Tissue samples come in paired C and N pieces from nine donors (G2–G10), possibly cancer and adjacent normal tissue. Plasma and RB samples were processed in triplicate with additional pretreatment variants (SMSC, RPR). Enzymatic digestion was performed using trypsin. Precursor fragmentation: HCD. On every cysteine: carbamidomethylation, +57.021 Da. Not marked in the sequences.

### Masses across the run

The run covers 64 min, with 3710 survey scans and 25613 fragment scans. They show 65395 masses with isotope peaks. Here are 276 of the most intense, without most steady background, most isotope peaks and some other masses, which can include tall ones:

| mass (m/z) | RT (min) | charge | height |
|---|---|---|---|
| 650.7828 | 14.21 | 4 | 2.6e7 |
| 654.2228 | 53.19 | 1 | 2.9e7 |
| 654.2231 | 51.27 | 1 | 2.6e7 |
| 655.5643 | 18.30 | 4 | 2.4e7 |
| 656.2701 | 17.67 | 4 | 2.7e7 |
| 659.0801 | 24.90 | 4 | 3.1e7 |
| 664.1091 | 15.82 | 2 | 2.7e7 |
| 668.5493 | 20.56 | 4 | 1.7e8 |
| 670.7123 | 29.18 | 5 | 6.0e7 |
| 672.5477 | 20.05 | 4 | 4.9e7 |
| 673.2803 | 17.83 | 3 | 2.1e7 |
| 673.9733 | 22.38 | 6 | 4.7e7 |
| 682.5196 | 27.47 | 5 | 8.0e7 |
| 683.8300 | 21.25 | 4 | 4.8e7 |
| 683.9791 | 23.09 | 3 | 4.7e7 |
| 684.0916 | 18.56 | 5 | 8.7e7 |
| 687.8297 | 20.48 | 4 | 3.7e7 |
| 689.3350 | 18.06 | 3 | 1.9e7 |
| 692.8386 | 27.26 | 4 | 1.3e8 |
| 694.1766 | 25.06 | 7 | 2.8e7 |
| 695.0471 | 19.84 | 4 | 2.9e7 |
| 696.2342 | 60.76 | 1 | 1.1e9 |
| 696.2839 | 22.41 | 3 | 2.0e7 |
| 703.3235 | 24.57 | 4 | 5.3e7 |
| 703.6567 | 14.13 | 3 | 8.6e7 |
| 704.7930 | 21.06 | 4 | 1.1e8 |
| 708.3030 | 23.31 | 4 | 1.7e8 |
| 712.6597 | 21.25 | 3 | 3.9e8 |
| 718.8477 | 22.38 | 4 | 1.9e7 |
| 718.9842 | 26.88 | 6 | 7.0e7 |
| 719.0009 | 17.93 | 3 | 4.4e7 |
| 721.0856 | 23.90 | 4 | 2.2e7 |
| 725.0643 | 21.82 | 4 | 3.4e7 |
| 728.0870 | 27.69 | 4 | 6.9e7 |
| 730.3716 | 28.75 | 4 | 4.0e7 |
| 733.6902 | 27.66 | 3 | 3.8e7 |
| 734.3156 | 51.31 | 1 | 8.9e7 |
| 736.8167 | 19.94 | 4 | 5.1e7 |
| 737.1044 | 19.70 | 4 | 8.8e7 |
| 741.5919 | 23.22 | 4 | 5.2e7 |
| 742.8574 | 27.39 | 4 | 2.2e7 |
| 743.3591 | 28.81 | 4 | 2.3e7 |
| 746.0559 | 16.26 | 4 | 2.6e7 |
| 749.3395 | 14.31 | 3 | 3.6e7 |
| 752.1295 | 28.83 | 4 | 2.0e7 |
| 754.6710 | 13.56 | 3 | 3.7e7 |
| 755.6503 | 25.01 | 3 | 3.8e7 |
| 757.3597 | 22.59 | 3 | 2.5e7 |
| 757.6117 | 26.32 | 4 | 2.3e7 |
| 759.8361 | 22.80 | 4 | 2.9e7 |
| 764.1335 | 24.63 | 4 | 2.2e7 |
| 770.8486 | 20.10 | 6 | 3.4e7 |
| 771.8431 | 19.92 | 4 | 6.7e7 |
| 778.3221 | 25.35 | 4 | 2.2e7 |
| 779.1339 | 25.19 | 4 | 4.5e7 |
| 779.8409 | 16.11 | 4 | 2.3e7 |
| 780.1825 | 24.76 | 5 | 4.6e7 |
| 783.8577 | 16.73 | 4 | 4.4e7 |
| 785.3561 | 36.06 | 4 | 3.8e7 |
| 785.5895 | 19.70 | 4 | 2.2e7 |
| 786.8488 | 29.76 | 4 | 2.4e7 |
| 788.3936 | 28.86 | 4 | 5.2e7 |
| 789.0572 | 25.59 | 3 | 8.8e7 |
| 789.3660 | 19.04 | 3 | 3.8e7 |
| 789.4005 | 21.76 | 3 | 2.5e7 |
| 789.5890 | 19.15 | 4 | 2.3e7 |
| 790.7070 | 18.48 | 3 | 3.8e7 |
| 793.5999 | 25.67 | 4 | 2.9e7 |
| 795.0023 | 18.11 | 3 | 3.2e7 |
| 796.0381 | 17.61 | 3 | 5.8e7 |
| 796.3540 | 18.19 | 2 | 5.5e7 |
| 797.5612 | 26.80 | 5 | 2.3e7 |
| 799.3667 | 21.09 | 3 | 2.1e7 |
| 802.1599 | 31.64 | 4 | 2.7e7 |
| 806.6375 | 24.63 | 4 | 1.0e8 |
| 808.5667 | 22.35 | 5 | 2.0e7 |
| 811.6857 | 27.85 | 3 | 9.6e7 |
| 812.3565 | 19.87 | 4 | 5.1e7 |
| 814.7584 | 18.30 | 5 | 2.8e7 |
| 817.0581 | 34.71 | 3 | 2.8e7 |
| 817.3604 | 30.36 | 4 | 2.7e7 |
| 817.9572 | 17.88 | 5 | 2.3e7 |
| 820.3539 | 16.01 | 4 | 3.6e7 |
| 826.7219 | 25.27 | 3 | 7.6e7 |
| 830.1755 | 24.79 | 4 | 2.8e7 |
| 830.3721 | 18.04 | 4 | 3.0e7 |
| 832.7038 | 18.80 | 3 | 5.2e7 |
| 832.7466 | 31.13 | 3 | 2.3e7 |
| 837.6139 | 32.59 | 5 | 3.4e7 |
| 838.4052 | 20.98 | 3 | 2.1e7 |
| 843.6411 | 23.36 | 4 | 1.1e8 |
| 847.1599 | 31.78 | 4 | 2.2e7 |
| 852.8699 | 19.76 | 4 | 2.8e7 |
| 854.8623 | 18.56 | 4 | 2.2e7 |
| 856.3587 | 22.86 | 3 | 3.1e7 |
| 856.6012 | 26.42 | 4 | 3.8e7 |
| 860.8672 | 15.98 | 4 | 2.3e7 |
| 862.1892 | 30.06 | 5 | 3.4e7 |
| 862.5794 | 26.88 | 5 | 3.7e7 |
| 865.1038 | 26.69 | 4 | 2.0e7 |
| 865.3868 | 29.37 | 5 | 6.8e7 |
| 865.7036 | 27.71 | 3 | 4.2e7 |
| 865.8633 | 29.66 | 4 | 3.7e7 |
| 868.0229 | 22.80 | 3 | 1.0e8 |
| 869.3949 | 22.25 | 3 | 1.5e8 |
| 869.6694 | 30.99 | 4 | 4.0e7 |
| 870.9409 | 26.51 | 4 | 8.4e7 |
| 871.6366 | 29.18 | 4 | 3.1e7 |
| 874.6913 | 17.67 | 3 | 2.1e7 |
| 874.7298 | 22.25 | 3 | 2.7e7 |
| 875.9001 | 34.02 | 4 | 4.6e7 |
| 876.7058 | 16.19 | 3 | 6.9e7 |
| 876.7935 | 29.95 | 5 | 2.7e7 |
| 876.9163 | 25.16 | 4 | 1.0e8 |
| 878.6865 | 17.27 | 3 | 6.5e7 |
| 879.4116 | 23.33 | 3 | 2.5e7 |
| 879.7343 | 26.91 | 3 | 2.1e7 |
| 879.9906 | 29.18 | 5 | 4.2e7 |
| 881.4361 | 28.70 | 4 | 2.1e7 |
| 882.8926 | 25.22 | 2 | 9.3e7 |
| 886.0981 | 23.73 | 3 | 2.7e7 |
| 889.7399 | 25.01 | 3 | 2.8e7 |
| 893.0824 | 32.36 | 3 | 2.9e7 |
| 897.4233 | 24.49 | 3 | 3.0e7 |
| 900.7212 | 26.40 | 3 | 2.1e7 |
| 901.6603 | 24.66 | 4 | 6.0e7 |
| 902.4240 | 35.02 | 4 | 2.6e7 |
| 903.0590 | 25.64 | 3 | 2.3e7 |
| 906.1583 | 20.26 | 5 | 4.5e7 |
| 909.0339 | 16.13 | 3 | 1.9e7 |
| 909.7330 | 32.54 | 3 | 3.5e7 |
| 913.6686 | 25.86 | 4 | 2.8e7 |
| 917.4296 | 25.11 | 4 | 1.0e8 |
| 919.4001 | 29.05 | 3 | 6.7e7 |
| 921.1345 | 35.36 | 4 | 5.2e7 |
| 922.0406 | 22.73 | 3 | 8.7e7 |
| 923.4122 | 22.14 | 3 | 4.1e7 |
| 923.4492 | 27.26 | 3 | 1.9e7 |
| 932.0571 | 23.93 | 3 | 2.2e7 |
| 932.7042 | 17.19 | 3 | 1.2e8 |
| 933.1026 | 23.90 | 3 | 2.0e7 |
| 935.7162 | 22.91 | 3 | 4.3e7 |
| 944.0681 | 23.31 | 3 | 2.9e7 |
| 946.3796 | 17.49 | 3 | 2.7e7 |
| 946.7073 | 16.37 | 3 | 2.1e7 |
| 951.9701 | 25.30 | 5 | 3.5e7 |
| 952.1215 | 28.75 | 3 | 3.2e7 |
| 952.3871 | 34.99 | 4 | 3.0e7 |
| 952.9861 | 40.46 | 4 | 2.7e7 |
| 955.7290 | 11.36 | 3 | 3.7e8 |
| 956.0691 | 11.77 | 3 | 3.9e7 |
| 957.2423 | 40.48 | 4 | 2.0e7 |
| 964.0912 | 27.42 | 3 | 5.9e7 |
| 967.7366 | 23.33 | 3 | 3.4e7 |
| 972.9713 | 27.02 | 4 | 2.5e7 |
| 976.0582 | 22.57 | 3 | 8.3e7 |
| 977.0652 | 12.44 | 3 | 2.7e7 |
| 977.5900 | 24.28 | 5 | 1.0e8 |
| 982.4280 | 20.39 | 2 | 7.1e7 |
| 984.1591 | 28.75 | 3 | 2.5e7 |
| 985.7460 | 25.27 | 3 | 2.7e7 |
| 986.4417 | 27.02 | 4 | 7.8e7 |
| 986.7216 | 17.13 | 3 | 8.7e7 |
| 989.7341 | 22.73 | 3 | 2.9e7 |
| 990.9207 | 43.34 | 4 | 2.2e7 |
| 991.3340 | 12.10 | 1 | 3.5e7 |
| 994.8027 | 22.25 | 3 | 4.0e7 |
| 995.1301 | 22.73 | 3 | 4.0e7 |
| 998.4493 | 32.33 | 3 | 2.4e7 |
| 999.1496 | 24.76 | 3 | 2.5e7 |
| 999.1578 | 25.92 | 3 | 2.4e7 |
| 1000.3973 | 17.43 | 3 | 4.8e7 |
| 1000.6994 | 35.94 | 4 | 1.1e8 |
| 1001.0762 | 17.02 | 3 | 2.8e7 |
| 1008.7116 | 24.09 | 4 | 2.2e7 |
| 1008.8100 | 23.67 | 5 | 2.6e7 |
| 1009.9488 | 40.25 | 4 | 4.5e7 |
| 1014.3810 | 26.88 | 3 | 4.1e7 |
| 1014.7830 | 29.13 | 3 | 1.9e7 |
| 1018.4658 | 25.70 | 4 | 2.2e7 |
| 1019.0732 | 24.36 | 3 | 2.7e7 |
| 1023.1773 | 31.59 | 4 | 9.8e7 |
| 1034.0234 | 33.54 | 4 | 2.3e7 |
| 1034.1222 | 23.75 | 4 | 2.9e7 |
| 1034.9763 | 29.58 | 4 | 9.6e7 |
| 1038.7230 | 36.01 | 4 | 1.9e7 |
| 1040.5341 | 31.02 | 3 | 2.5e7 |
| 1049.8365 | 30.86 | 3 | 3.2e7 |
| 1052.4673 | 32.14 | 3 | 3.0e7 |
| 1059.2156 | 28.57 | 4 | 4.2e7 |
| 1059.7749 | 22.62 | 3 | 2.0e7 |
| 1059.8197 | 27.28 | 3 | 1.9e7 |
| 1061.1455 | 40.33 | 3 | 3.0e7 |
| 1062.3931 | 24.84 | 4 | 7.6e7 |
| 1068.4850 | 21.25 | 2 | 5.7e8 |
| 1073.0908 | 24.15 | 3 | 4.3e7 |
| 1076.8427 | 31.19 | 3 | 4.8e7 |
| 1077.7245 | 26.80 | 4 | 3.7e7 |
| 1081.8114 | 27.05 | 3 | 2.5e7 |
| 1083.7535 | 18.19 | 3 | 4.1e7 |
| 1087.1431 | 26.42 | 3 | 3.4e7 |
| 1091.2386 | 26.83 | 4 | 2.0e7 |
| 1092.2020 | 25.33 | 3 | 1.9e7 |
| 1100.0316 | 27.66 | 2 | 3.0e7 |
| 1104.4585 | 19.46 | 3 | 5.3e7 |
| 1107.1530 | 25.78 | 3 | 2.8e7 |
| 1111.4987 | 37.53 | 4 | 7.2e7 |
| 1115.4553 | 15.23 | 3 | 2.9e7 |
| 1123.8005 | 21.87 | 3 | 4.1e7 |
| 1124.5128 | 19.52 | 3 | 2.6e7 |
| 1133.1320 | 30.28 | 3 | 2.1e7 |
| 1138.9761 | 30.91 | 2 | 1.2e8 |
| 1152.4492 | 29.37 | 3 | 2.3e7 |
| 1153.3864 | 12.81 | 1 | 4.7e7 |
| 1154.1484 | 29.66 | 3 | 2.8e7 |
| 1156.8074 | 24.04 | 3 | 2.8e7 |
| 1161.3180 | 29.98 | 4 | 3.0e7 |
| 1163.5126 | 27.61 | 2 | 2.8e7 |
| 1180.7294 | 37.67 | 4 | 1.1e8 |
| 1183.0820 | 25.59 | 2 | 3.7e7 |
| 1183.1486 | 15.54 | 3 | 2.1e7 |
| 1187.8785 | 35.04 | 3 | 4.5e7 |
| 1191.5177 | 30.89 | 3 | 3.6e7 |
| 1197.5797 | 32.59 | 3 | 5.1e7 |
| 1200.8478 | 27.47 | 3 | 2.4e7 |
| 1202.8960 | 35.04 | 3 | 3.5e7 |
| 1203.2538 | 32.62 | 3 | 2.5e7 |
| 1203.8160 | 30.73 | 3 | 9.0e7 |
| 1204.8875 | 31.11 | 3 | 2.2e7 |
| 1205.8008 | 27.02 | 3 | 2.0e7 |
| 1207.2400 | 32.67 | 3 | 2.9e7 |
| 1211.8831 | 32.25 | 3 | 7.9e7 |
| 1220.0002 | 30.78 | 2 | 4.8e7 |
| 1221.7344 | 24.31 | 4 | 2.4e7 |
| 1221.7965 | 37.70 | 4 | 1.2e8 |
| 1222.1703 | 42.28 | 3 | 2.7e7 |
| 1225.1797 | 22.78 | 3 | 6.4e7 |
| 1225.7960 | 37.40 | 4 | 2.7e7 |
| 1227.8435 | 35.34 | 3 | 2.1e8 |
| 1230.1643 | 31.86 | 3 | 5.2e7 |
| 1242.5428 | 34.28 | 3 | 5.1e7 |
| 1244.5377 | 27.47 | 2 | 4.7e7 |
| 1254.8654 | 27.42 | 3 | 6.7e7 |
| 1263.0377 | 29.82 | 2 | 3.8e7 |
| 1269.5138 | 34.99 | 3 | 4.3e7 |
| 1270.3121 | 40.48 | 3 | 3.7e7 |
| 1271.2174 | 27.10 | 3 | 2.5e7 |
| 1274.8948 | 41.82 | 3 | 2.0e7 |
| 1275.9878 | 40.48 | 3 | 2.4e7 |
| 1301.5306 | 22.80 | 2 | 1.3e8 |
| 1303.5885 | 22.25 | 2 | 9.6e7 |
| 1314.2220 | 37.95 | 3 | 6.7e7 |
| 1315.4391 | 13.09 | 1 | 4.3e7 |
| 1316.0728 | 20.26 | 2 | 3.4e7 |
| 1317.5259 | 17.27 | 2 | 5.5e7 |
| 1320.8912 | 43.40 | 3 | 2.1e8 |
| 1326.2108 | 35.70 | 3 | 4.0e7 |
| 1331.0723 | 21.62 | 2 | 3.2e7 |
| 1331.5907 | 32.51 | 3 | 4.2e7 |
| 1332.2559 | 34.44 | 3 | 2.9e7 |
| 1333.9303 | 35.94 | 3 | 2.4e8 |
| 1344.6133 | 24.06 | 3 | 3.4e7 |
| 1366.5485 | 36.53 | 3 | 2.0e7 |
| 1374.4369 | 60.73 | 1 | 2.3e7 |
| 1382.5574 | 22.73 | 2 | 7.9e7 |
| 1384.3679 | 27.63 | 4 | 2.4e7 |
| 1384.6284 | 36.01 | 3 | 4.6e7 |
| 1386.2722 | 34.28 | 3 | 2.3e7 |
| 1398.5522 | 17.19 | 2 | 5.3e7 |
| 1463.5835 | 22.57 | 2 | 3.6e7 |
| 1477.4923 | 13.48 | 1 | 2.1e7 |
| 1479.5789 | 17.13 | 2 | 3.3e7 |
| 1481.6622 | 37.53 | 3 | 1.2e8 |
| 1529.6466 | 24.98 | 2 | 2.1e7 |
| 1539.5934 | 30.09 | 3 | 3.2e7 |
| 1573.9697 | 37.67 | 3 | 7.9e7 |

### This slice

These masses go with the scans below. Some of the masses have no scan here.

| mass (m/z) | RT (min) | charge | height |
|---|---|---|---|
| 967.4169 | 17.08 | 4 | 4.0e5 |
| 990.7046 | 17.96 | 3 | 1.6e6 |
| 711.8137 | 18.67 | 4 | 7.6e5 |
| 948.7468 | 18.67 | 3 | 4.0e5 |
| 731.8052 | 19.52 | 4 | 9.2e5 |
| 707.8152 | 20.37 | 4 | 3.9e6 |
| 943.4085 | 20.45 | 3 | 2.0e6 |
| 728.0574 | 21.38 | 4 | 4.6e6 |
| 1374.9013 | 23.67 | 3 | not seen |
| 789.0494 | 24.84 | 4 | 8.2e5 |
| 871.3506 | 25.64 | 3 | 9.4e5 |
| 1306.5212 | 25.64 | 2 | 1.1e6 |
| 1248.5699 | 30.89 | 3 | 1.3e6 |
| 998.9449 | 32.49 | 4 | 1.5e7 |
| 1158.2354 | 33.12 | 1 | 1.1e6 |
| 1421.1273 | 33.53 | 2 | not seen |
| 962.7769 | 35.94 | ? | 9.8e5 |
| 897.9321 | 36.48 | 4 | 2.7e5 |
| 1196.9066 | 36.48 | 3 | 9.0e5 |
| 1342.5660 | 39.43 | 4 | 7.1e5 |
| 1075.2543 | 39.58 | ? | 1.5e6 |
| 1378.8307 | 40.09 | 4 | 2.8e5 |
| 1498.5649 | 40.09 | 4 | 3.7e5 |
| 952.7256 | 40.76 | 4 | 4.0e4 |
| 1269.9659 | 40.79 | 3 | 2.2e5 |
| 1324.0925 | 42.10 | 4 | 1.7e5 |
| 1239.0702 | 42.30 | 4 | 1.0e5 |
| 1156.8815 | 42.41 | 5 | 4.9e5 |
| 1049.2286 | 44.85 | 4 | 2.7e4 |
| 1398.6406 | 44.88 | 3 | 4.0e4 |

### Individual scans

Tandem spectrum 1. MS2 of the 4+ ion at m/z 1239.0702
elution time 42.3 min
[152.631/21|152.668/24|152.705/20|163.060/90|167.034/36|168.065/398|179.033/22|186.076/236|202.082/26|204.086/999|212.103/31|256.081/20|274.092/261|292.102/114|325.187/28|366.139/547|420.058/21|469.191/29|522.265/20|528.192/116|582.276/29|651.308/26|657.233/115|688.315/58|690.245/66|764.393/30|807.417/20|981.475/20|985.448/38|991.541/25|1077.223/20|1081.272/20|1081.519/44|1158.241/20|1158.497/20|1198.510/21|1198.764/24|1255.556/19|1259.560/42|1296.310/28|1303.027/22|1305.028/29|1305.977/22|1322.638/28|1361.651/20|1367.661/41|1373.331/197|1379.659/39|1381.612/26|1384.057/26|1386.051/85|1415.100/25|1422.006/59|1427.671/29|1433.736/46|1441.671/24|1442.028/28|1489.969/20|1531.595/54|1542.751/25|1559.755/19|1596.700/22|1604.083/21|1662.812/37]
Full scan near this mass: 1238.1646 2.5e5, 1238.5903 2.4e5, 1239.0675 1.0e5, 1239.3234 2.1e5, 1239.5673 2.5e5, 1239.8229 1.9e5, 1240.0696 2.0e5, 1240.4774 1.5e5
Peak annotations:
m/z 522.265: y4
m/z 651.308: y5
m/z 764.393: y6
m/z 1322.638: y11
m/z 1379.659: y12
m/z 807.417: b7
m/z 991.541: b9
m/z 1361.651: y12-H2O
m/z 981.475: b17-NH3++
m/z 168.065: oxonium HexNAc-2H2O
m/z 186.076: oxonium HexNAc-H2O
m/z 204.086: oxonium HexNAc
m/z 366.139: oxonium HexHexNAc
m/z 528.192: oxonium Hex2HexNAc
m/z 1373.331: Y1+++
m/z 1422.006: Y1+Fuc+++
m/z 202.082: internal-NS
m/z 212.103: internal-PN
m/z 325.187: internal-PNL
Call: MTPNLLHLAPENFYISHSPNSTAGPSCTLLEEAFR carrying about 1038 Da of N-glycan of unsettled composition
Conf.: probable

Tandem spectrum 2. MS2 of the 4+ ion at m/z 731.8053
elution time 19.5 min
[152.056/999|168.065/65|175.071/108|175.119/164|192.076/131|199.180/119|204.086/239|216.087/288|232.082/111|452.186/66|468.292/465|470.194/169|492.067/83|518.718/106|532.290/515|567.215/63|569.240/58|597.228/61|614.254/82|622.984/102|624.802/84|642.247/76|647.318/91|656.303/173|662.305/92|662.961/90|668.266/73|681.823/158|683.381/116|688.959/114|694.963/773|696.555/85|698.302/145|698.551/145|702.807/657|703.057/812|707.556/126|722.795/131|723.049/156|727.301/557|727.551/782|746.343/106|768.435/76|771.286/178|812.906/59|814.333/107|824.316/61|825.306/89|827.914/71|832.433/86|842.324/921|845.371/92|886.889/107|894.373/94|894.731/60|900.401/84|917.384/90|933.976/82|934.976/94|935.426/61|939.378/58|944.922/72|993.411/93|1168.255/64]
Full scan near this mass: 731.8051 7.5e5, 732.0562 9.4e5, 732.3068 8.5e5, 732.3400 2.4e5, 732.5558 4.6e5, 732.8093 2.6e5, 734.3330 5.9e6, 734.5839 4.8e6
Peak annotations:
m/z 175.119: y1
m/z 532.290: y4
m/z 647.318: y5
m/z 832.433: y7
m/z 624.802: y11++
m/z 681.823: y12++
m/z 746.343: y13++
m/z 894.373: y15++
m/z 993.411: y17++
m/z 694.963: y18+++
m/z 175.071: b2
m/z 642.247: b6
m/z 771.286: b7
m/z 842.324: b8
m/z 939.378: b9
m/z 470.194: b9++
m/z 518.718: b10++
m/z 569.240: b11++
m/z 468.292: y4-CH4SO
m/z 768.435: y7-CH4SO
m/z 824.316: b8-H2O
m/z 825.306: b8-NH3
m/z 614.254: a6
m/z 814.333: a8
m/z 727.301: precursor-H2O++++
m/z 727.551: precursor-NH3++++
m/z 452.186: internal-NHEA
Call: SSTDNHEAPPTS[Phospho]EENSSNQGKDPM[Oxidation]IR
Conf.: possible
Not ruled out: SSTDNHEAPPTS[Phospho]EENSSNQGKDP[Oxidation]MIR (unlikely)
The fragments leave the site open.

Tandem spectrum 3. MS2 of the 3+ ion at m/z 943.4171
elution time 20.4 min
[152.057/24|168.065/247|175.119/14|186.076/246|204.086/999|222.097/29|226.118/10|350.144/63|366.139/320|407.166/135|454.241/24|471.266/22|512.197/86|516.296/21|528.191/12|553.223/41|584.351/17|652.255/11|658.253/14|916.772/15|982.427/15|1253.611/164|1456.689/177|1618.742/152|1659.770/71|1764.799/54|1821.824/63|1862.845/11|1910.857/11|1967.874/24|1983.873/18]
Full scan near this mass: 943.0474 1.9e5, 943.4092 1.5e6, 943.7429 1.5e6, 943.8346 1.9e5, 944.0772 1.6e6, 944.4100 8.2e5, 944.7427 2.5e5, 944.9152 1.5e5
Peak annotations:
m/z 175.119: y1
m/z 516.296: y4
Call: SSTDNHEAPPTSEENSSNQGKDPMIR
Conf.: possible

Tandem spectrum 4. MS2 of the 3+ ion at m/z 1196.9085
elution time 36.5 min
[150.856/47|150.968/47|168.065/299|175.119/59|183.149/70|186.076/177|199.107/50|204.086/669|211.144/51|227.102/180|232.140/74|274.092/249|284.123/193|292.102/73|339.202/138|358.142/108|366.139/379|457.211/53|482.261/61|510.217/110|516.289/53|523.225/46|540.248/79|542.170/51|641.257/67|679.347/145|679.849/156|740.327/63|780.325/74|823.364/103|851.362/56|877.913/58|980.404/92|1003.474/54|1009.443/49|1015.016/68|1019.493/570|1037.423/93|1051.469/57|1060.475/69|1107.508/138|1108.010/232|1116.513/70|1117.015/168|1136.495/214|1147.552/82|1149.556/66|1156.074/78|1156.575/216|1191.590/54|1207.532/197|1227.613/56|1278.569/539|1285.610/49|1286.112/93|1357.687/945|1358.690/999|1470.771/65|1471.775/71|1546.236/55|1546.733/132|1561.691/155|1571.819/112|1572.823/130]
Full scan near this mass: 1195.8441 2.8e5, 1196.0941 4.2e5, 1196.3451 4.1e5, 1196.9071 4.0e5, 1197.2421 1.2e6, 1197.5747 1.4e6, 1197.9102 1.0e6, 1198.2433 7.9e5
Peak annotations:
m/z 175.119: y1
m/z 232.140: y2
m/z 516.289: y5
m/z 1019.493: y10
m/z 1147.552: y11
m/z 1357.687: y13
m/z 679.347: y13++
m/z 1470.771: y14
m/z 1571.819: y15
m/z 1156.074: y22++
m/z 1191.590: y23++
m/z 523.225: b4
m/z 780.325: b6
m/z 851.362: b7
m/z 980.404: b8
m/z 1037.423: b9
m/z 1136.495: b10
m/z 1207.532: b11
m/z 1278.569: b12
m/z 1561.691: b15
m/z 1009.443: b19++
m/z 1116.513: b21++
m/z 1285.610: b24++
m/z 1107.508: b21-H2O++
m/z 1108.010: b21-NH3++
m/z 823.364: a7
m/z 183.149: internal-LP-CO
m/z 199.107: internal-PE-CO
m/z 211.144: internal-LP
m/z 227.102: internal-PE
m/z 284.123: internal-PAD
m/z 339.202: internal-PLQ
m/z 358.142: internal-PEM
m/z 457.211: internal-PEMV
m/z 510.217: internal-PADPE
m/z 641.257: internal-PADPEM
m/z 679.849: y13++ M+1
m/z 1117.015: b21++ M+1
m/z 1286.112: b24++ M+1
m/z 1358.690: y13 M+1
m/z 1471.775: y14 M+1
m/z 1572.823: y15 M+1
Call: HQQEQEAEGVAAPADPEMVTLPLQPSSTMGQVGR
Conf.: confident

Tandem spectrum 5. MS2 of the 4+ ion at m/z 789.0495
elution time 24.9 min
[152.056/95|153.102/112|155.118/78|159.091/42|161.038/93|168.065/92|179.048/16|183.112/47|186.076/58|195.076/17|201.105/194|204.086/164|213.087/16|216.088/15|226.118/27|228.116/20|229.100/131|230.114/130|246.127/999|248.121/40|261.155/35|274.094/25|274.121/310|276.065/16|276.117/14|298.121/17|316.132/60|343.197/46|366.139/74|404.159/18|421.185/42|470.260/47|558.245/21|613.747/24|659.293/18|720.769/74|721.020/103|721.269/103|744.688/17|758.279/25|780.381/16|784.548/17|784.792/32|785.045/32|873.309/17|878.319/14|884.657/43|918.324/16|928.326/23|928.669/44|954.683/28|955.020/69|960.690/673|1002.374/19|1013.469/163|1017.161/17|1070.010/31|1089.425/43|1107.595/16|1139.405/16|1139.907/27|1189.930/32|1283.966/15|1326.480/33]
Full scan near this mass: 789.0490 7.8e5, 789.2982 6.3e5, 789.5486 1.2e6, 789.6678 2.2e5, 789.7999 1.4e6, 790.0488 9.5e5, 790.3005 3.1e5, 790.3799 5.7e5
Peak annotations:
m/z 261.155: y2
m/z 421.185: y3
m/z 558.245: y4
m/z 659.293: y5
m/z 1089.425: y9
m/z 613.747: y10++
m/z 758.279: y12++
m/z 873.309: y14++
m/z 1139.405: y18++
m/z 1189.930: y19++
m/z 1326.480: y21++
m/z 884.657: y21+++
m/z 960.690: y23+++
m/z 720.769: y23++++
m/z 274.121: b2
m/z 404.159: y3-NH3
m/z 246.127: a2
m/z 784.548: precursor-H2O++++
m/z 784.792: precursor-NH3++++
m/z 201.105: internal-PM-CO
m/z 229.100: internal-PM
m/z 276.065: internal-CD
m/z 298.121: internal-PMS-H2O
m/z 316.132: internal-PMS
m/z 159.091: W immonium
m/z 721.020: y23++++ M+1
m/z 721.269: y23++++ M+2
m/z 785.045: precursor-NH3++++ M+1
m/z 1139.907: y18++ M+1
Call: CIPMSWTCDKEDDCEHGEDETHCNK
Conf.: confident

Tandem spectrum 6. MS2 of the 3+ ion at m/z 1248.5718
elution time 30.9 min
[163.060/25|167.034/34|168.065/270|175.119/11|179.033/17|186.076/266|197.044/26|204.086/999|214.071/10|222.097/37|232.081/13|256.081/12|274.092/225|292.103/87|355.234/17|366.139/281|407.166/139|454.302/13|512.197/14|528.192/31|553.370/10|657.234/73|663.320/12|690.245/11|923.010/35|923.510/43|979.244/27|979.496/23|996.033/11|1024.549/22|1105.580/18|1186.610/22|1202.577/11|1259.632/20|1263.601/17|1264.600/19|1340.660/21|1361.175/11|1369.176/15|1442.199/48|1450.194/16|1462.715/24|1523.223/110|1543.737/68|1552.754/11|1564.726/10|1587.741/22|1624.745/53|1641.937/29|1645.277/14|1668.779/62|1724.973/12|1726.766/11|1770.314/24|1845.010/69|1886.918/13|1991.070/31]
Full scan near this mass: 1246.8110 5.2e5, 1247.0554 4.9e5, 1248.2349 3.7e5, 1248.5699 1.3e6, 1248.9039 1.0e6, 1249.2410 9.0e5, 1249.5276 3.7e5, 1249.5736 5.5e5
Peak annotations:
m/z 355.234: b3
m/z 454.302: b4
m/z 553.370: b5
m/z 168.065: oxonium HexNAc-2H2O
m/z 186.076: oxonium HexNAc-H2O
m/z 204.086: oxonium HexNAc
m/z 274.092: oxonium NeuAc-H2O
m/z 292.103: oxonium NeuAc
m/z 366.139: oxonium HexHexNAc
m/z 512.197: oxonium HexHexNAcFuc
m/z 528.192: oxonium Hex2HexNAc
m/z 657.234: oxonium HexHexNAcNeuAc
m/z 923.010: Y1++
m/z 996.033: Y1+Fuc++
m/z 1024.549: Y2++
m/z 1105.580: Y3++
m/z 1186.610: Y4++
m/z 1641.937: Y0
m/z 1845.010: Y1
m/z 1991.070: Y1+Fuc
m/z 923.510: Y1++ M+1
Call: LLQVVYLHSNN[Glycan:HexNAc5Hex4Fuc1NeuAc1]ITK with an M+1 precursor
Conf.: probable

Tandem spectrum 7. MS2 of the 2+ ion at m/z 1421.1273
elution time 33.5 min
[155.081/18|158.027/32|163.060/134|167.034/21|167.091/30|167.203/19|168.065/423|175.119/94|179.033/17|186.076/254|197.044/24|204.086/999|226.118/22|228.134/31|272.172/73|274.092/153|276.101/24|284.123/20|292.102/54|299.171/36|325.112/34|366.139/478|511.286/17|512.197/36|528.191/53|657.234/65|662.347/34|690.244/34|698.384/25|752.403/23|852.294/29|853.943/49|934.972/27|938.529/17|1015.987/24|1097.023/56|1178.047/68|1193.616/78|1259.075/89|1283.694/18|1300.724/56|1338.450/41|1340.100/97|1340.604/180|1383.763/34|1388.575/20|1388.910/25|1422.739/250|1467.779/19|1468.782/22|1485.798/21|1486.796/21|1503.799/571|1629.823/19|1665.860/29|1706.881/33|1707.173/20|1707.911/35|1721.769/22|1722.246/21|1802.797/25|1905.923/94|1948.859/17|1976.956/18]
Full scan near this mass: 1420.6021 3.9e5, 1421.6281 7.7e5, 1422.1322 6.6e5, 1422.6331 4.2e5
Peak annotations:
m/z 175.119: y1
m/z 662.347: y6
m/z 228.134: b2
m/z 299.171: b3
m/z 168.065: oxonium HexNAc-2H2O
m/z 186.076: oxonium HexNAc-H2O
m/z 204.086: oxonium HexNAc
m/z 366.139: oxonium HexHexNAc
m/z 528.191: oxonium Hex2HexNAc
m/z 752.403: Y1++
m/z 853.943: Y2++
m/z 934.972: Y3++
m/z 1015.987: Y4++
m/z 1097.023: Y5++
m/z 1300.724: Y0
m/z 1503.799: Y1
m/z 1706.881: Y2
Call: LNAINITSALDR with an N-glycan of about 1541 Da, composition not settled
Conf.: probable

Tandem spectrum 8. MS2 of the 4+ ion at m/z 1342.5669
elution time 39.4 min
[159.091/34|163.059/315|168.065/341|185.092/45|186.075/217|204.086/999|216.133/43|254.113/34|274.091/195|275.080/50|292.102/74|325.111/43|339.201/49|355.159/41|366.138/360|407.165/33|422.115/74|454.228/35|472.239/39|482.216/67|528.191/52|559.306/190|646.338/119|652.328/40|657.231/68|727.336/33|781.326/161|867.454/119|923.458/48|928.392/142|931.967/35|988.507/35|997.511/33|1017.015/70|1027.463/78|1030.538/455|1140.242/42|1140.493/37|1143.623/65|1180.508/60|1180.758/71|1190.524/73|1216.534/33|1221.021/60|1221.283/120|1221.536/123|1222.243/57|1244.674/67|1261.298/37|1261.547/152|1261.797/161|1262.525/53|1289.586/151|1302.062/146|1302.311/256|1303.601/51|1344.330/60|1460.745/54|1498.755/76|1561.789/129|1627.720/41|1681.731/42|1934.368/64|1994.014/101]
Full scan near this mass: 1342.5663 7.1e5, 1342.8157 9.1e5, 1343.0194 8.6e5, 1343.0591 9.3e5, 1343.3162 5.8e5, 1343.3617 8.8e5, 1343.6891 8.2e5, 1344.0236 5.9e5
Peak annotations: none made
Call: none found

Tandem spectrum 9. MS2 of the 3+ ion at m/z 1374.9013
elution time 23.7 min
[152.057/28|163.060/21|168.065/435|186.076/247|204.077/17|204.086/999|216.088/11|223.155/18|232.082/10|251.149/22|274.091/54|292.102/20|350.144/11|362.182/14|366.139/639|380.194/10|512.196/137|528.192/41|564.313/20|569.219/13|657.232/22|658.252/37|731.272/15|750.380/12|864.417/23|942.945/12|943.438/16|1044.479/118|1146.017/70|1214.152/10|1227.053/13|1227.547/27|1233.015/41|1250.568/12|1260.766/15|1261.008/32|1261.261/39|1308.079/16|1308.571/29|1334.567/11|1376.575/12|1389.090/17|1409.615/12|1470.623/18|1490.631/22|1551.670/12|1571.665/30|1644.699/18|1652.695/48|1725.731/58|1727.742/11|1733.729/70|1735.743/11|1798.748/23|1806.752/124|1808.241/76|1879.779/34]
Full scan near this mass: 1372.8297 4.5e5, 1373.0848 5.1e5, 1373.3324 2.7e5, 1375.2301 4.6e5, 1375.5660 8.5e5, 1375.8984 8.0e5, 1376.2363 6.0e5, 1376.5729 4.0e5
Peak annotations:
m/z 251.149: b2
m/z 380.194: b3
m/z 564.313: b5
m/z 750.380: b7
m/z 864.417: b8
m/z 1250.568: b12
m/z 362.182: b3-H2O
m/z 223.155: a2
m/z 168.065: oxonium HexNAc-2H2O
m/z 186.076: oxonium HexNAc-H2O
m/z 204.086: oxonium HexNAc
m/z 274.091: oxonium NeuAc-H2O
m/z 292.102: oxonium NeuAc
m/z 366.139: oxonium HexHexNAc
m/z 528.192: oxonium Hex2HexNAc
m/z 657.232: oxonium HexHexNAcNeuAc
m/z 942.945: Y0++
m/z 1044.479: Y1++
m/z 1146.017: Y2++
m/z 1227.053: Y3++
m/z 1308.079: Y4++
m/z 1389.090: Y5++
m/z 1227.547: Y3++ M+1
m/z 1308.571: Y4++ M+1
Call: HLELAGENPSSDINCTK plus an N-glycan near 2238 Da; its composition is open
Conf.: probable

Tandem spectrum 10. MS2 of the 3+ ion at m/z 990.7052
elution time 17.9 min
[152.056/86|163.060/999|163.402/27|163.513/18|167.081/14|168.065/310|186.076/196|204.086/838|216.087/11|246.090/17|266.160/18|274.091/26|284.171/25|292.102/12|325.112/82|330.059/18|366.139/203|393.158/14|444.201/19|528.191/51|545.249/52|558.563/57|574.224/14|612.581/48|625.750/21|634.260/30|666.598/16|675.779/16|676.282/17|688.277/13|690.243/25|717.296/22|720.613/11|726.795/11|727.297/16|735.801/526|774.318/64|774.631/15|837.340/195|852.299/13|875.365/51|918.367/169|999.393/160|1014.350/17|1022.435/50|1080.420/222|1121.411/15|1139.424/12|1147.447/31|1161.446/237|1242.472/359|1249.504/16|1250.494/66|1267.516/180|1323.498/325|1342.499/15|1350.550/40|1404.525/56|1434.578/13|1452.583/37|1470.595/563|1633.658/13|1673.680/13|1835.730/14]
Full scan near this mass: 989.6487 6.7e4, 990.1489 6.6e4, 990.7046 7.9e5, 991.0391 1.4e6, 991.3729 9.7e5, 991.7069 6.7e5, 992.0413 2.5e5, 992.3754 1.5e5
Peak annotations:
m/z 284.171: y2
m/z 444.201: y3
m/z 545.249: y4
m/z 717.296: y6
m/z 774.318: y7
m/z 875.365: y8
m/z 1022.435: y9
m/z 246.090: b2
m/z 393.158: b3
m/z 1121.411: b10
m/z 266.160: y2-H2O
m/z 168.065: oxonium HexNAc-2H2O
m/z 186.076: oxonium HexNAc-H2O
m/z 204.086: oxonium HexNAc
m/z 366.139: oxonium HexHexNAc
m/z 528.191: oxonium Hex2HexNAc
m/z 558.563: Y2+++
m/z 612.581: Y3+++
m/z 634.260: Y0++
m/z 666.598: Y4+++
m/z 720.613: Y5+++
m/z 735.801: Y1++
m/z 837.340: Y2++
m/z 918.367: Y3++
m/z 999.393: Y4++
m/z 1080.420: Y5++
m/z 1267.516: Y0
m/z 1470.595: Y1
m/z 1673.680: Y2
m/z 1835.730: Y3
Call: MNFTGGDTCHK carrying about 1703 Da of N-glycan of unsettled composition
Conf.: probable

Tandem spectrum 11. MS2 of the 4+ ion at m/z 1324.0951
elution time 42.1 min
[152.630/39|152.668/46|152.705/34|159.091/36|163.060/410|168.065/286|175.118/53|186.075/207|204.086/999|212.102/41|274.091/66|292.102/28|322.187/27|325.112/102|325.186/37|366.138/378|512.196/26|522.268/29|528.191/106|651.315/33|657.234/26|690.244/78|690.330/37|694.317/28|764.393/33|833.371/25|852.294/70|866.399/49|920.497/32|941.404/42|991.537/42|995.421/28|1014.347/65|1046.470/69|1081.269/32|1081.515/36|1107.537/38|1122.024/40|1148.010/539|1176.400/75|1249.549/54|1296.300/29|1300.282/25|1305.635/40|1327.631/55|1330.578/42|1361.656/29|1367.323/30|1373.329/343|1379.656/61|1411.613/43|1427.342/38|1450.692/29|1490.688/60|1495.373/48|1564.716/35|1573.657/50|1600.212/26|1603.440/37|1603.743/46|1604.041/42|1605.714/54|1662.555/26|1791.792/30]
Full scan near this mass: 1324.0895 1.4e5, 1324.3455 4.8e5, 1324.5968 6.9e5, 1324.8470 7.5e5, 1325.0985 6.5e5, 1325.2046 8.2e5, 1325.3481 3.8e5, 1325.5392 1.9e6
Peak annotations: none made
Call: unknown

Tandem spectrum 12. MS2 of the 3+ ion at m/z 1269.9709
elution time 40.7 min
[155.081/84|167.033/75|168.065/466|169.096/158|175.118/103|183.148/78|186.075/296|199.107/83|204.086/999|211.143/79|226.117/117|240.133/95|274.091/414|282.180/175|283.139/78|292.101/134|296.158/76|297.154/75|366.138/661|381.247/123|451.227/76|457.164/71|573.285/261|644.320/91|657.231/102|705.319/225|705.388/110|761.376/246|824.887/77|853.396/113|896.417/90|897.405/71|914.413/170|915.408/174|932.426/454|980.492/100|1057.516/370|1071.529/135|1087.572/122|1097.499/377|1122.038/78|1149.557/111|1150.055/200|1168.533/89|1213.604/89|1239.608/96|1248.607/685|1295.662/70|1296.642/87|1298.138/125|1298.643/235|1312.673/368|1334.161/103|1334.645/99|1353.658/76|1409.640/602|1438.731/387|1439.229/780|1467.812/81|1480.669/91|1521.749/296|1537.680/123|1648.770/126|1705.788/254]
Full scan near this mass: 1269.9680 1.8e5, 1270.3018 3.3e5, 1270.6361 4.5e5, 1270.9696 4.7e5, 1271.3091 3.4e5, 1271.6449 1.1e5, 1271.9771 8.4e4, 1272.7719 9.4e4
Peak annotations:
m/z 175.118: y1
m/z 283.139: y5++
m/z 1097.499: y10
m/z 1168.533: y11
m/z 1409.640: y14
m/z 705.319: y14++
m/z 1480.669: y15
m/z 1648.770: y17
m/z 824.887: y17++
m/z 1705.788: y18
m/z 853.396: y18++
m/z 1057.516: y22++
m/z 1149.557: y24++
m/z 1248.607: y26++
m/z 1298.138: y27++
m/z 1438.731: y30++
m/z 932.426: b10
m/z 1213.604: b13
m/z 1312.673: b14
m/z 1239.608: y26-H2O++
m/z 457.164: b5-H2O
m/z 914.413: b10-H2O
m/z 915.408: b10-NH3
m/z 155.081: internal-GP
m/z 169.096: internal-PA
m/z 183.148: internal-IP-CO
m/z 199.107: internal-PT
m/z 211.143: internal-IP
m/z 226.117: internal-GPA
m/z 240.133: internal-PAA
m/z 282.180: internal-PIA
m/z 296.158: internal-PTP
m/z 297.154: internal-GPAA
m/z 381.247: internal-IGIP
m/z 1150.055: y24++ M+1
m/z 1298.643: y27++ M+1
m/z 1439.229: y30++ M+1
Call: ENSGSSSIGIPIAVPTPSPPTIGPAAPGSAPGSQYGTMTR
Conf.: probable

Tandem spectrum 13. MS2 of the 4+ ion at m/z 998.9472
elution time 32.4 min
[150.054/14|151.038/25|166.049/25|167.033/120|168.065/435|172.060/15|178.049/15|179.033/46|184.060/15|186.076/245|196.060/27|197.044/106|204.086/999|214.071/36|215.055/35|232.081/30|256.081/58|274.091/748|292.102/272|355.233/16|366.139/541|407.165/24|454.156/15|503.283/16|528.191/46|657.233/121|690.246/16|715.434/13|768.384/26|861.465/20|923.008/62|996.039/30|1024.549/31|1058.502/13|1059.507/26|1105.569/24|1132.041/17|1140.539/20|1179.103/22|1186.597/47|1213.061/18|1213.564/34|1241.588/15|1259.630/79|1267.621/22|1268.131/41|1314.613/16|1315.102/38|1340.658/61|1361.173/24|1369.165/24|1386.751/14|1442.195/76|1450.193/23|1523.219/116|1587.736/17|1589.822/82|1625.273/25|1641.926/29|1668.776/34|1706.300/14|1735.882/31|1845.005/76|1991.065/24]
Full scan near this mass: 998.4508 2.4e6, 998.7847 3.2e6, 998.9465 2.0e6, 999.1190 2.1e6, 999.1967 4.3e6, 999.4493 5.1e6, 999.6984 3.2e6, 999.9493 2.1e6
Peak annotations: none made
Call: no confident match

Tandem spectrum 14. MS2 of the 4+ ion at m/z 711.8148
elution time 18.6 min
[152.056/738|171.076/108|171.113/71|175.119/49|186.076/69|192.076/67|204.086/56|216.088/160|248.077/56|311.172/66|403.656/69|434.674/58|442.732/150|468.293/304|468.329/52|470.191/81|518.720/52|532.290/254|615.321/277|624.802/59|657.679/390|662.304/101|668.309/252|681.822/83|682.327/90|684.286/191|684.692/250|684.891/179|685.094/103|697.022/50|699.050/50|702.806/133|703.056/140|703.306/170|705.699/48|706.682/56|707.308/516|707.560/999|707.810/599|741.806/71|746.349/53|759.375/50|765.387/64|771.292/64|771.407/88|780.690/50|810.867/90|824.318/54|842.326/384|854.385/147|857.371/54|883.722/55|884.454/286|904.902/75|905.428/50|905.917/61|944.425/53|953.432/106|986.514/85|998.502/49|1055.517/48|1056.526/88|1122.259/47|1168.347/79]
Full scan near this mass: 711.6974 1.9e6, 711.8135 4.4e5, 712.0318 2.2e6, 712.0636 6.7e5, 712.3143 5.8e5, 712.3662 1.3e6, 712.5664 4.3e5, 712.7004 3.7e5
Peak annotations:
m/z 175.119: y1
m/z 532.290: y4
m/z 624.802: y11++
m/z 681.822: y12++
m/z 746.349: y13++
m/z 810.867: y14++
m/z 854.385: y15++
m/z 904.902: y16++
m/z 953.432: y17++
m/z 668.309: y18+++
m/z 780.690: y21+++
m/z 771.292: b7
m/z 842.326: b8
m/z 470.191: b9++
m/z 518.720: b10++
m/z 741.806: b14++
m/z 468.293: y4-CH4SO
m/z 1056.526: y9-H2O
m/z 944.425: y17-H2O++
m/z 824.318: b8-H2O
m/z 707.308: precursor-H2O++++
m/z 707.560: precursor-NH3++++
m/z 682.327: y12++ M+1
m/z 707.810: precursor-NH3++++ M+1
Call: SSTDNHEAPPTSEENSSNQGKDPM[Oxidation]IR
Conf.: probable

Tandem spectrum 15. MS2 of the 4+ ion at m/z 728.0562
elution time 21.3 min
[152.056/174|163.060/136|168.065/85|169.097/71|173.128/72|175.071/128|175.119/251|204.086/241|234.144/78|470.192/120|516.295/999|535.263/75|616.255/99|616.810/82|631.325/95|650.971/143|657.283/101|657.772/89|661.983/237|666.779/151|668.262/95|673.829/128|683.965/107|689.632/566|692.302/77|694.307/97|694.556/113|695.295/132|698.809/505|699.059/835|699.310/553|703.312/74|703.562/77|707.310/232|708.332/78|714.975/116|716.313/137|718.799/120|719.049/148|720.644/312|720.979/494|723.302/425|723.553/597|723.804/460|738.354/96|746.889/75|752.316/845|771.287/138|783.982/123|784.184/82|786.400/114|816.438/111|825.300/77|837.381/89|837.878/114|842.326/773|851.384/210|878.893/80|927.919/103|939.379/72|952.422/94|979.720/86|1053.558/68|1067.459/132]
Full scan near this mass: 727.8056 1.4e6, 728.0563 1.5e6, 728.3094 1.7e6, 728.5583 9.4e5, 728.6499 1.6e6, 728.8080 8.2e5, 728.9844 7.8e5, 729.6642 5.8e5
Peak annotations:
m/z 175.119: y1
m/z 516.295: y4
m/z 631.325: y5
m/z 816.438: y7
m/z 616.810: y11++
m/z 673.829: y12++
m/z 738.354: y13++
m/z 657.283: y17+++
m/z 689.632: y18+++
m/z 175.071: b2
m/z 771.287: b7
m/z 842.326: b8
m/z 939.379: b9
m/z 470.192: b9++
m/z 837.381: y15-H3PO4++
m/z 825.300: b8-NH3
m/z 703.312: precursor-H3PO4++++
m/z 723.302: precursor-H2O++++
m/z 723.553: precursor-NH3++++
m/z 703.562: precursor-H3PO4++++ M+1
m/z 723.804: precursor-NH3++++ M+1
m/z 837.878: y15-H3PO4++ M+1
Call: SSTDNHEAPPTS[Phospho]EENSSNQGKDPMIR with an M+1 precursor
Conf.: likely
Not ruled out: SSTDNHEAPPT[Phospho]SEENSSNQGKDPMIR with an M+1 precursor (unlikely)
The fragments leave the site open.

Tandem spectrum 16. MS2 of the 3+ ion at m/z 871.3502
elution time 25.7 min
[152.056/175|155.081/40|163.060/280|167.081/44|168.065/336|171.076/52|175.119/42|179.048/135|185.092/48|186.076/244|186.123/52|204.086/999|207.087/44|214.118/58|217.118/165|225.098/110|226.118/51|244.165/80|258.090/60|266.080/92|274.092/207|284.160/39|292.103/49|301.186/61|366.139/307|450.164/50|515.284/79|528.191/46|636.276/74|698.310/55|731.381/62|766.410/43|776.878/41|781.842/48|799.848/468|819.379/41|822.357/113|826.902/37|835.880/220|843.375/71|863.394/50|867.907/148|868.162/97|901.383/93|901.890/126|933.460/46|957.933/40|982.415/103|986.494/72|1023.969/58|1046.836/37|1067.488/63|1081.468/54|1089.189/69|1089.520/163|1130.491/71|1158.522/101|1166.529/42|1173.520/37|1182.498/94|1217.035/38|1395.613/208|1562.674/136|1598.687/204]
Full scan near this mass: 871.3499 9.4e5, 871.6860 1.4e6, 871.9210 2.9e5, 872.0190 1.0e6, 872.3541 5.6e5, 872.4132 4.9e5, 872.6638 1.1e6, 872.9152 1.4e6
Peak annotations:
m/z 636.276: y5
m/z 822.357: y6
m/z 1182.498: y9
m/z 214.118: b2
m/z 186.123: a2
m/z 168.065: oxonium HexNAc-2H2O
m/z 186.076: oxonium HexNAc-H2O
m/z 204.086: oxonium HexNAc
m/z 366.139: oxonium HexHexNAc
m/z 528.191: oxonium Hex2HexNAc
m/z 698.310: Y0++
m/z 799.848: Y1++
m/z 901.383: Y2++
m/z 982.415: Y3++
m/z 1395.613: Y0
m/z 1598.687: Y1
m/z 901.890: Y2++ M+1
Call: NVSCLWCNTNK plus an N-glycan near 1216 Da; its composition is open
Conf.: probable

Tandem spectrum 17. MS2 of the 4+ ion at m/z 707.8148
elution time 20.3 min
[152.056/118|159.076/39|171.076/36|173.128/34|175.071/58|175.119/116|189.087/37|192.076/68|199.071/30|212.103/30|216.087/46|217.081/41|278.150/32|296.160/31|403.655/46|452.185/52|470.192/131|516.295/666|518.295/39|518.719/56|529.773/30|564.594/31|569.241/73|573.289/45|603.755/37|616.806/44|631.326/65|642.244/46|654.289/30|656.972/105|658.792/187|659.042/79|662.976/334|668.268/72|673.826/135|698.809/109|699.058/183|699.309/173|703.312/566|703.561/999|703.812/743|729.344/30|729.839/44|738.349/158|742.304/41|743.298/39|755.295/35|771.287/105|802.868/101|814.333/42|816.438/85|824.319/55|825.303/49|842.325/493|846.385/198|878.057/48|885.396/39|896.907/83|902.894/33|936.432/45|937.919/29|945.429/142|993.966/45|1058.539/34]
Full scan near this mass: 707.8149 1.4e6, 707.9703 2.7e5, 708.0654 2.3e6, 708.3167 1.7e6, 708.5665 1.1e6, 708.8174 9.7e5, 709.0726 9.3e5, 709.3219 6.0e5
Relative to scan 14, this peptide measures about 16.00 Da lighter. The peaks in common include scan 14's b7, b8, b9++, b10++ and y1. Shifted by that mass, divided by the ion's charge: scan 14's y4 to 516.295, y11++ to 616.806, y12++ to 673.826, y13++ to 738.349, y14++ to 802.868.
Peak annotations:
m/z 175.119: y1
m/z 516.295: y4
m/z 631.326: y5
m/z 816.438: y7
m/z 1058.539: y9
m/z 529.773: y9++
m/z 573.289: y10++
m/z 616.806: y11++
m/z 673.826: y12++
m/z 738.349: y13++
m/z 802.868: y14++
m/z 846.385: y15++
m/z 564.594: y15+++
m/z 896.907: y16++
m/z 945.429: y17++
m/z 993.966: y18++
m/z 662.976: y18+++
m/z 175.071: b2
m/z 642.244: b6
m/z 771.287: b7
m/z 842.325: b8
m/z 470.192: b9++
m/z 518.719: b10++
m/z 569.241: b11++
m/z 729.344: y13-H2O++
m/z 729.839: y13-NH3++
m/z 936.432: y17-H2O++
m/z 824.319: b8-H2O
m/z 825.303: b8-NH3
m/z 603.755: b12-H2O++
m/z 668.268: b13-H2O++
m/z 743.298: a7
m/z 814.333: a8
m/z 703.312: precursor-H2O++++
m/z 703.561: precursor-NH3++++
m/z 171.076: internal-ST-H2O
m/z 189.087: internal-ST
m/z 199.071: internal-TD-H2O
m/z 217.081: internal-TD
m/z 278.150: internal-PPT-H2O
m/z 296.160: internal-PPT
m/z 452.185: internal-NHEA
m/z 703.812: precursor-NH3++++ M+1
Call: SSTDNHEAPPTSEENSSNQGKDPMIR
Conf.: confident

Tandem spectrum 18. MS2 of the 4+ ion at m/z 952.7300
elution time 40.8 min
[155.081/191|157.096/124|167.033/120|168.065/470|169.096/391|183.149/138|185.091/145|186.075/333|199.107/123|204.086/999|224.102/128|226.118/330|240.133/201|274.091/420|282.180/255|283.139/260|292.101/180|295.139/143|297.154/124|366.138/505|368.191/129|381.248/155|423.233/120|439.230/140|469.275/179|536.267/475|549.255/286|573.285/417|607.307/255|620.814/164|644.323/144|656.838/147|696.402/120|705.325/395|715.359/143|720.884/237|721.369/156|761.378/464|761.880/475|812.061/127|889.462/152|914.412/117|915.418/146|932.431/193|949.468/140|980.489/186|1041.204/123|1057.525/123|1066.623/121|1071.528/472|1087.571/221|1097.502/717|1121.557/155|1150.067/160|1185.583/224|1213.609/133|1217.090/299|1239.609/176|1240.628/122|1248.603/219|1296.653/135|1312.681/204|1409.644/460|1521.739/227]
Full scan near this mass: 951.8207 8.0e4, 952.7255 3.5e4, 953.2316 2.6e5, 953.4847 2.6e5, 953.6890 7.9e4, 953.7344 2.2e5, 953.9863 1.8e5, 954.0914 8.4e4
Same neutral mass as scan 12, at another charge and at about the same time. Shared peaks include that scan's b13, b14, y5++, y10, y14, y14++, y22++ and y26++.
Peak annotations:
m/z 283.139: y5++
m/z 1097.502: y10
m/z 549.255: y10++
m/z 1409.644: y14
m/z 705.325: y14++
m/z 1057.525: y22++
m/z 1248.603: y26++
m/z 932.431: b10
m/z 1213.609: b13
m/z 1312.681: b14
m/z 1239.609: y26-H2O++
m/z 914.412: b10-H2O
m/z 915.418: b10-NH3
m/z 226.118: internal-GPA
m/z 240.133: internal-PAA
m/z 282.180: internal-PIA
m/z 297.154: internal-GPAA
m/z 381.248: internal-IGIP
Call: ENSGSSSIGIPIAVPTPSPPTIGPAAPGSAPGSQYGTMTR
Conf.: possible

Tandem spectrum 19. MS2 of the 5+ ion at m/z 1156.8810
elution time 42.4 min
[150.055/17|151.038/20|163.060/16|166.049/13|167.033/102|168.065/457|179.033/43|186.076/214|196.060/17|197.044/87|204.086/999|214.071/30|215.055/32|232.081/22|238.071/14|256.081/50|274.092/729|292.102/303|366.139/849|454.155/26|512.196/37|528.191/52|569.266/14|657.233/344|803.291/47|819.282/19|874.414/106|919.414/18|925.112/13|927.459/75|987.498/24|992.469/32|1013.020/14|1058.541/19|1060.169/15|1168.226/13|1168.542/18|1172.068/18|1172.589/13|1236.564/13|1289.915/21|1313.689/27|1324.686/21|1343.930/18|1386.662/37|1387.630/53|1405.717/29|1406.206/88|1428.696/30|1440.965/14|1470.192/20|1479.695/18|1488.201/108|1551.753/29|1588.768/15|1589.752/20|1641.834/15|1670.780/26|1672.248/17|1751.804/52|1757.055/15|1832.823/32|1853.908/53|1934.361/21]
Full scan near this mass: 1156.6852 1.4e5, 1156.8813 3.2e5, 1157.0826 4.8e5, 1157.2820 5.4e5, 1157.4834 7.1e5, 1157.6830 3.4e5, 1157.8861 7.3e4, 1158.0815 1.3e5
Peak annotations:
m/z 569.266: y5
m/z 874.414: y8
m/z 987.498: y9
m/z 1058.541: y10
m/z 1313.689: y13
m/z 1641.834: y16
m/z 1853.908: y18
m/z 927.459: y18++
m/z 1172.068: y23++
m/z 919.414: b9
m/z 168.065: oxonium HexNAc-2H2O
m/z 186.076: oxonium HexNAc-H2O
m/z 204.086: oxonium HexNAc
m/z 274.092: oxonium NeuAc-H2O
m/z 292.102: oxonium NeuAc
m/z 366.139: oxonium HexHexNAc
m/z 512.196: oxonium HexHexNAcFuc
m/z 528.191: oxonium Hex2HexNAc
m/z 657.233: oxonium HexHexNAcNeuAc
m/z 992.469: Y1+++
m/z 1060.169: Y2+++
m/z 1386.662: Y0++
m/z 1488.201: Y1++
m/z 1589.752: Y2++
m/z 1670.780: Y3++
m/z 1751.804: Y4++
m/z 1832.823: Y5++
Call: N[Glycan:HexNAc5Hex6Fuc1NeuAc3]ISDGFDGIPDNVDAALALPAHSYSGR with an M+1 precursor
Conf.: probable

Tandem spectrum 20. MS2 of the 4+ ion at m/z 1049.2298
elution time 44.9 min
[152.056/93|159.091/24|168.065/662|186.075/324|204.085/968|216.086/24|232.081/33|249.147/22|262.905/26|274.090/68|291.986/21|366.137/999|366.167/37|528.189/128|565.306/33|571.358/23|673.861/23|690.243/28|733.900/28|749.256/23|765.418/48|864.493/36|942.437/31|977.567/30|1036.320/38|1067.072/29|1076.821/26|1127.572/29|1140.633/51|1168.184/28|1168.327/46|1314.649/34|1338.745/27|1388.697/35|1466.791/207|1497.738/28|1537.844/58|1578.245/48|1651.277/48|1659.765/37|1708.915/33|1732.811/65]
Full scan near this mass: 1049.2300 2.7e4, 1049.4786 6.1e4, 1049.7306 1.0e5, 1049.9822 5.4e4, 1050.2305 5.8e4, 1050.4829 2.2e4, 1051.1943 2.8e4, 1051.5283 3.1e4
Peak annotations:
m/z 565.306: y5
m/z 765.418: y7
m/z 864.493: y8
m/z 977.567: y9
m/z 1140.633: y10
m/z 1466.791: y14
m/z 733.900: y14++
m/z 1537.844: y15
m/z 1067.072: y21-H2O++
m/z 942.437: b9-NH3
m/z 168.065: oxonium HexNAc-2H2O
m/z 186.075: oxonium HexNAc-H2O
m/z 204.085: oxonium HexNAc
m/z 366.137: oxonium HexHexNAc
m/z 528.189: oxonium Hex2HexNAc
m/z 1314.649: Y1++
m/z 1578.245: Y4++
Call: NCTTLQGLAPGTAYLVTVTAAFR carrying about 1769 Da of N-glycan of unsettled composition
Conf.: probable

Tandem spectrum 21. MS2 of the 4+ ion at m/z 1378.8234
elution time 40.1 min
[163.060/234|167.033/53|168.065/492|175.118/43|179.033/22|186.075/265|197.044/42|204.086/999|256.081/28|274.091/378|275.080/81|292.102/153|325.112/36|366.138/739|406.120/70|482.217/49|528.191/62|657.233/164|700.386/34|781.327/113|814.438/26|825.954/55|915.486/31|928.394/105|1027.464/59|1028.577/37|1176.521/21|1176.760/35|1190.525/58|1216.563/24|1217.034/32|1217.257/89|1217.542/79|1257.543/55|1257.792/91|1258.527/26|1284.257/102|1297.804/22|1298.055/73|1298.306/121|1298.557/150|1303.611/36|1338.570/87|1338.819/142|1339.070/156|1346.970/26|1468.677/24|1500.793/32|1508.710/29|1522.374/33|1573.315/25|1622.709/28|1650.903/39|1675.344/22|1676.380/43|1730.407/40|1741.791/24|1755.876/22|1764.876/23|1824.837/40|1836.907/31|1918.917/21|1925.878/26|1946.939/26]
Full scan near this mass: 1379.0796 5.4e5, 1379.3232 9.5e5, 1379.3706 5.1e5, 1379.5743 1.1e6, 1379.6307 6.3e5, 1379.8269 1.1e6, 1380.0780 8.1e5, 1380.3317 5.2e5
Peak annotations:
m/z 175.118: y1
m/z 482.217: y3
m/z 781.327: y6
m/z 928.394: y7
m/z 1027.464: y8
m/z 1190.525: y9
m/z 1303.611: y10
m/z 275.080: b2
m/z 406.120: b3
m/z 168.065: oxonium HexNAc-2H2O
m/z 186.075: oxonium HexNAc-H2O
m/z 204.086: oxonium HexNAc
m/z 366.138: oxonium HexHexNAc
m/z 528.191: oxonium Hex2HexNAc
m/z 1216.563: Y0+++
m/z 1284.257: Y1+++
m/z 1925.878: Y1++
Call: CNMINGTDGDSFHPLITKDEVLYVFPSDFCR plus an N-glycan near 1865 Da; its composition is open
Conf.: probable

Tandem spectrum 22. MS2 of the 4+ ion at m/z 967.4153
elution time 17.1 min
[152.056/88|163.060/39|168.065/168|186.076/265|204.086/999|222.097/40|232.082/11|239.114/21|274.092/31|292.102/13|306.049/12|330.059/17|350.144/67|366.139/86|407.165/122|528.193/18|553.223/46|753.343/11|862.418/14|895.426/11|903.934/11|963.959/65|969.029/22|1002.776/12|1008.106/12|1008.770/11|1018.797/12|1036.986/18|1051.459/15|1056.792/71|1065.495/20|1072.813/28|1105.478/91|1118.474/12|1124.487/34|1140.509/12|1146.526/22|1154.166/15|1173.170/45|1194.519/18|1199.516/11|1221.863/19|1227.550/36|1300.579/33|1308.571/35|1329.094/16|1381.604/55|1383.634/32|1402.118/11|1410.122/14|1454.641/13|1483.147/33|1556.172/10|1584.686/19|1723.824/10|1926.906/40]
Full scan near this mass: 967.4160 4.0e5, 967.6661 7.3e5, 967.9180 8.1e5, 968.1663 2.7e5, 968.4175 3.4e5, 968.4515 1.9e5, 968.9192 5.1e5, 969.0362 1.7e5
Peak annotations: none made
Call: none found

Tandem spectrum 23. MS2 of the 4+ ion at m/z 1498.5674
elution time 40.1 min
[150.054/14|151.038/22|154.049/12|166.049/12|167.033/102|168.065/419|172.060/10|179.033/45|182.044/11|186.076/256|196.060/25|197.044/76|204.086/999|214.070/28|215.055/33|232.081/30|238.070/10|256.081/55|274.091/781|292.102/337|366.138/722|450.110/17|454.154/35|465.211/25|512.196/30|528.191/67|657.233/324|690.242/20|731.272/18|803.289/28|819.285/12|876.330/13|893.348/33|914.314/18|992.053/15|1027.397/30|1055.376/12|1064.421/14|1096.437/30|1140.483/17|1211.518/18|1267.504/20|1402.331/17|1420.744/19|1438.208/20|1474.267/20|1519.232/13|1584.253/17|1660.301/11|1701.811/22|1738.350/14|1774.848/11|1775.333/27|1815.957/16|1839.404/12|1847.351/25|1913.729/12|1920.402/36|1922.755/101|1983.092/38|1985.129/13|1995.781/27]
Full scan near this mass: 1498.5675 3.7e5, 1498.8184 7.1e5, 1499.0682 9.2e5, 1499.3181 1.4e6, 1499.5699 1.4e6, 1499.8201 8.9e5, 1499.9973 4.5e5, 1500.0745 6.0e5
Peak annotations: none made
Call: no confident match

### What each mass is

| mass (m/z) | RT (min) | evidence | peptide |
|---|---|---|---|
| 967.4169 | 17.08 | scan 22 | unassigned |
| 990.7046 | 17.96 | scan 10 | MNFTGGDTCHK carrying about 1703 Da of N-glycan of unsettled composition |
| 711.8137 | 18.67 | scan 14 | SSTDNHEAPPTSEENSSNQGKDPM[Oxidation]IR |
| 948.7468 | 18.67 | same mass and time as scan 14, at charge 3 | SSTDNHEAPPTSEENSSNQGKDPM[Oxidation]IR |
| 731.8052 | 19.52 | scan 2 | SSTDNHEAPPTS[Phospho]EENSSNQGKDPM[Oxidation]IR (site uncertain) |
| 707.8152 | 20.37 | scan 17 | SSTDNHEAPPTSEENSSNQGKDPMIR |
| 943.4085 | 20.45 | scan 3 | SSTDNHEAPPTSEENSSNQGKDPMIR (uncertain) |
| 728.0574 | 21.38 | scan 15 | SSTDNHEAPPTS[Phospho]EENSSNQGKDPMIR with an M+1 precursor (site uncertain) |
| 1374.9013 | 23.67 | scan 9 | HLELAGENPSSDINCTK plus an N-glycan near 2238 Da; its composition is open |
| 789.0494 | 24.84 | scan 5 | CIPMSWTCDKEDDCEHGEDETHCNK |
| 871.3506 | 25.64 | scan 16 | NVSCLWCNTNK plus an N-glycan near 1216 Da; its composition is open |
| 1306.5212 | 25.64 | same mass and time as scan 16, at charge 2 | NVSCLWCNTNK carrying about 1216 Da of N-glycan of unsettled composition |
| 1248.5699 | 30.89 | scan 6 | LLQVVYLHSNN[Glycan:HexNAc5Hex4Fuc1NeuAc1]ITK with an M+1 precursor |
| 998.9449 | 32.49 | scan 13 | unassigned |
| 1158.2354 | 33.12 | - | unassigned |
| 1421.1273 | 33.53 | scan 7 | LNAINITSALDR with an N-glycan of about 1541 Da, composition not settled |
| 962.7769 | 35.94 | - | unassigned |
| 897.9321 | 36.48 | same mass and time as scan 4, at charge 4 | HQQEQEAEGVAAPADPEMVTLPLQPSSTMGQVGR |
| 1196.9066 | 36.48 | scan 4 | HQQEQEAEGVAAPADPEMVTLPLQPSSTMGQVGR |
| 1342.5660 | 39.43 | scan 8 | unassigned |
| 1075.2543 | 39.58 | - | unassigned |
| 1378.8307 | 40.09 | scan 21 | CNMINGTDGDSFHPLITKDEVLYVFPSDFCR with an N-glycan of about 1865 Da, composition not settled |
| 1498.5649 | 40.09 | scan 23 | unassigned |
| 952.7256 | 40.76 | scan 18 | ENSGSSSIGIPIAVPTPSPPTIGPAAPGSAPGSQYGTMTR (uncertain) |
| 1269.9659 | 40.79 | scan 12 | ENSGSSSIGIPIAVPTPSPPTIGPAAPGSAPGSQYGTMTR |
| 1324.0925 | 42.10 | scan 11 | unassigned |
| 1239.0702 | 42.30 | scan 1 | MTPNLLHLAPENFYISHSPNSTAGPSCTLLEEAFR with an N-glycan of about 1038 Da, composition not settled |
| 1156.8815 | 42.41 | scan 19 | N[Glycan:HexNAc5Hex6Fuc1NeuAc3]ISDGFDGIPDNVDAALALPAHSYSGR with an M+1 precursor |
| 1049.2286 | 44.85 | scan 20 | NCTTLQGLAPGTAYLVTVTAAFR plus an N-glycan near 1769 Da; its composition is open |
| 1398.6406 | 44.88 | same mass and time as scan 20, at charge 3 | NCTTLQGLAPGTAYLVTVTAAFR plus an N-glycan near 1769 Da; its composition is open |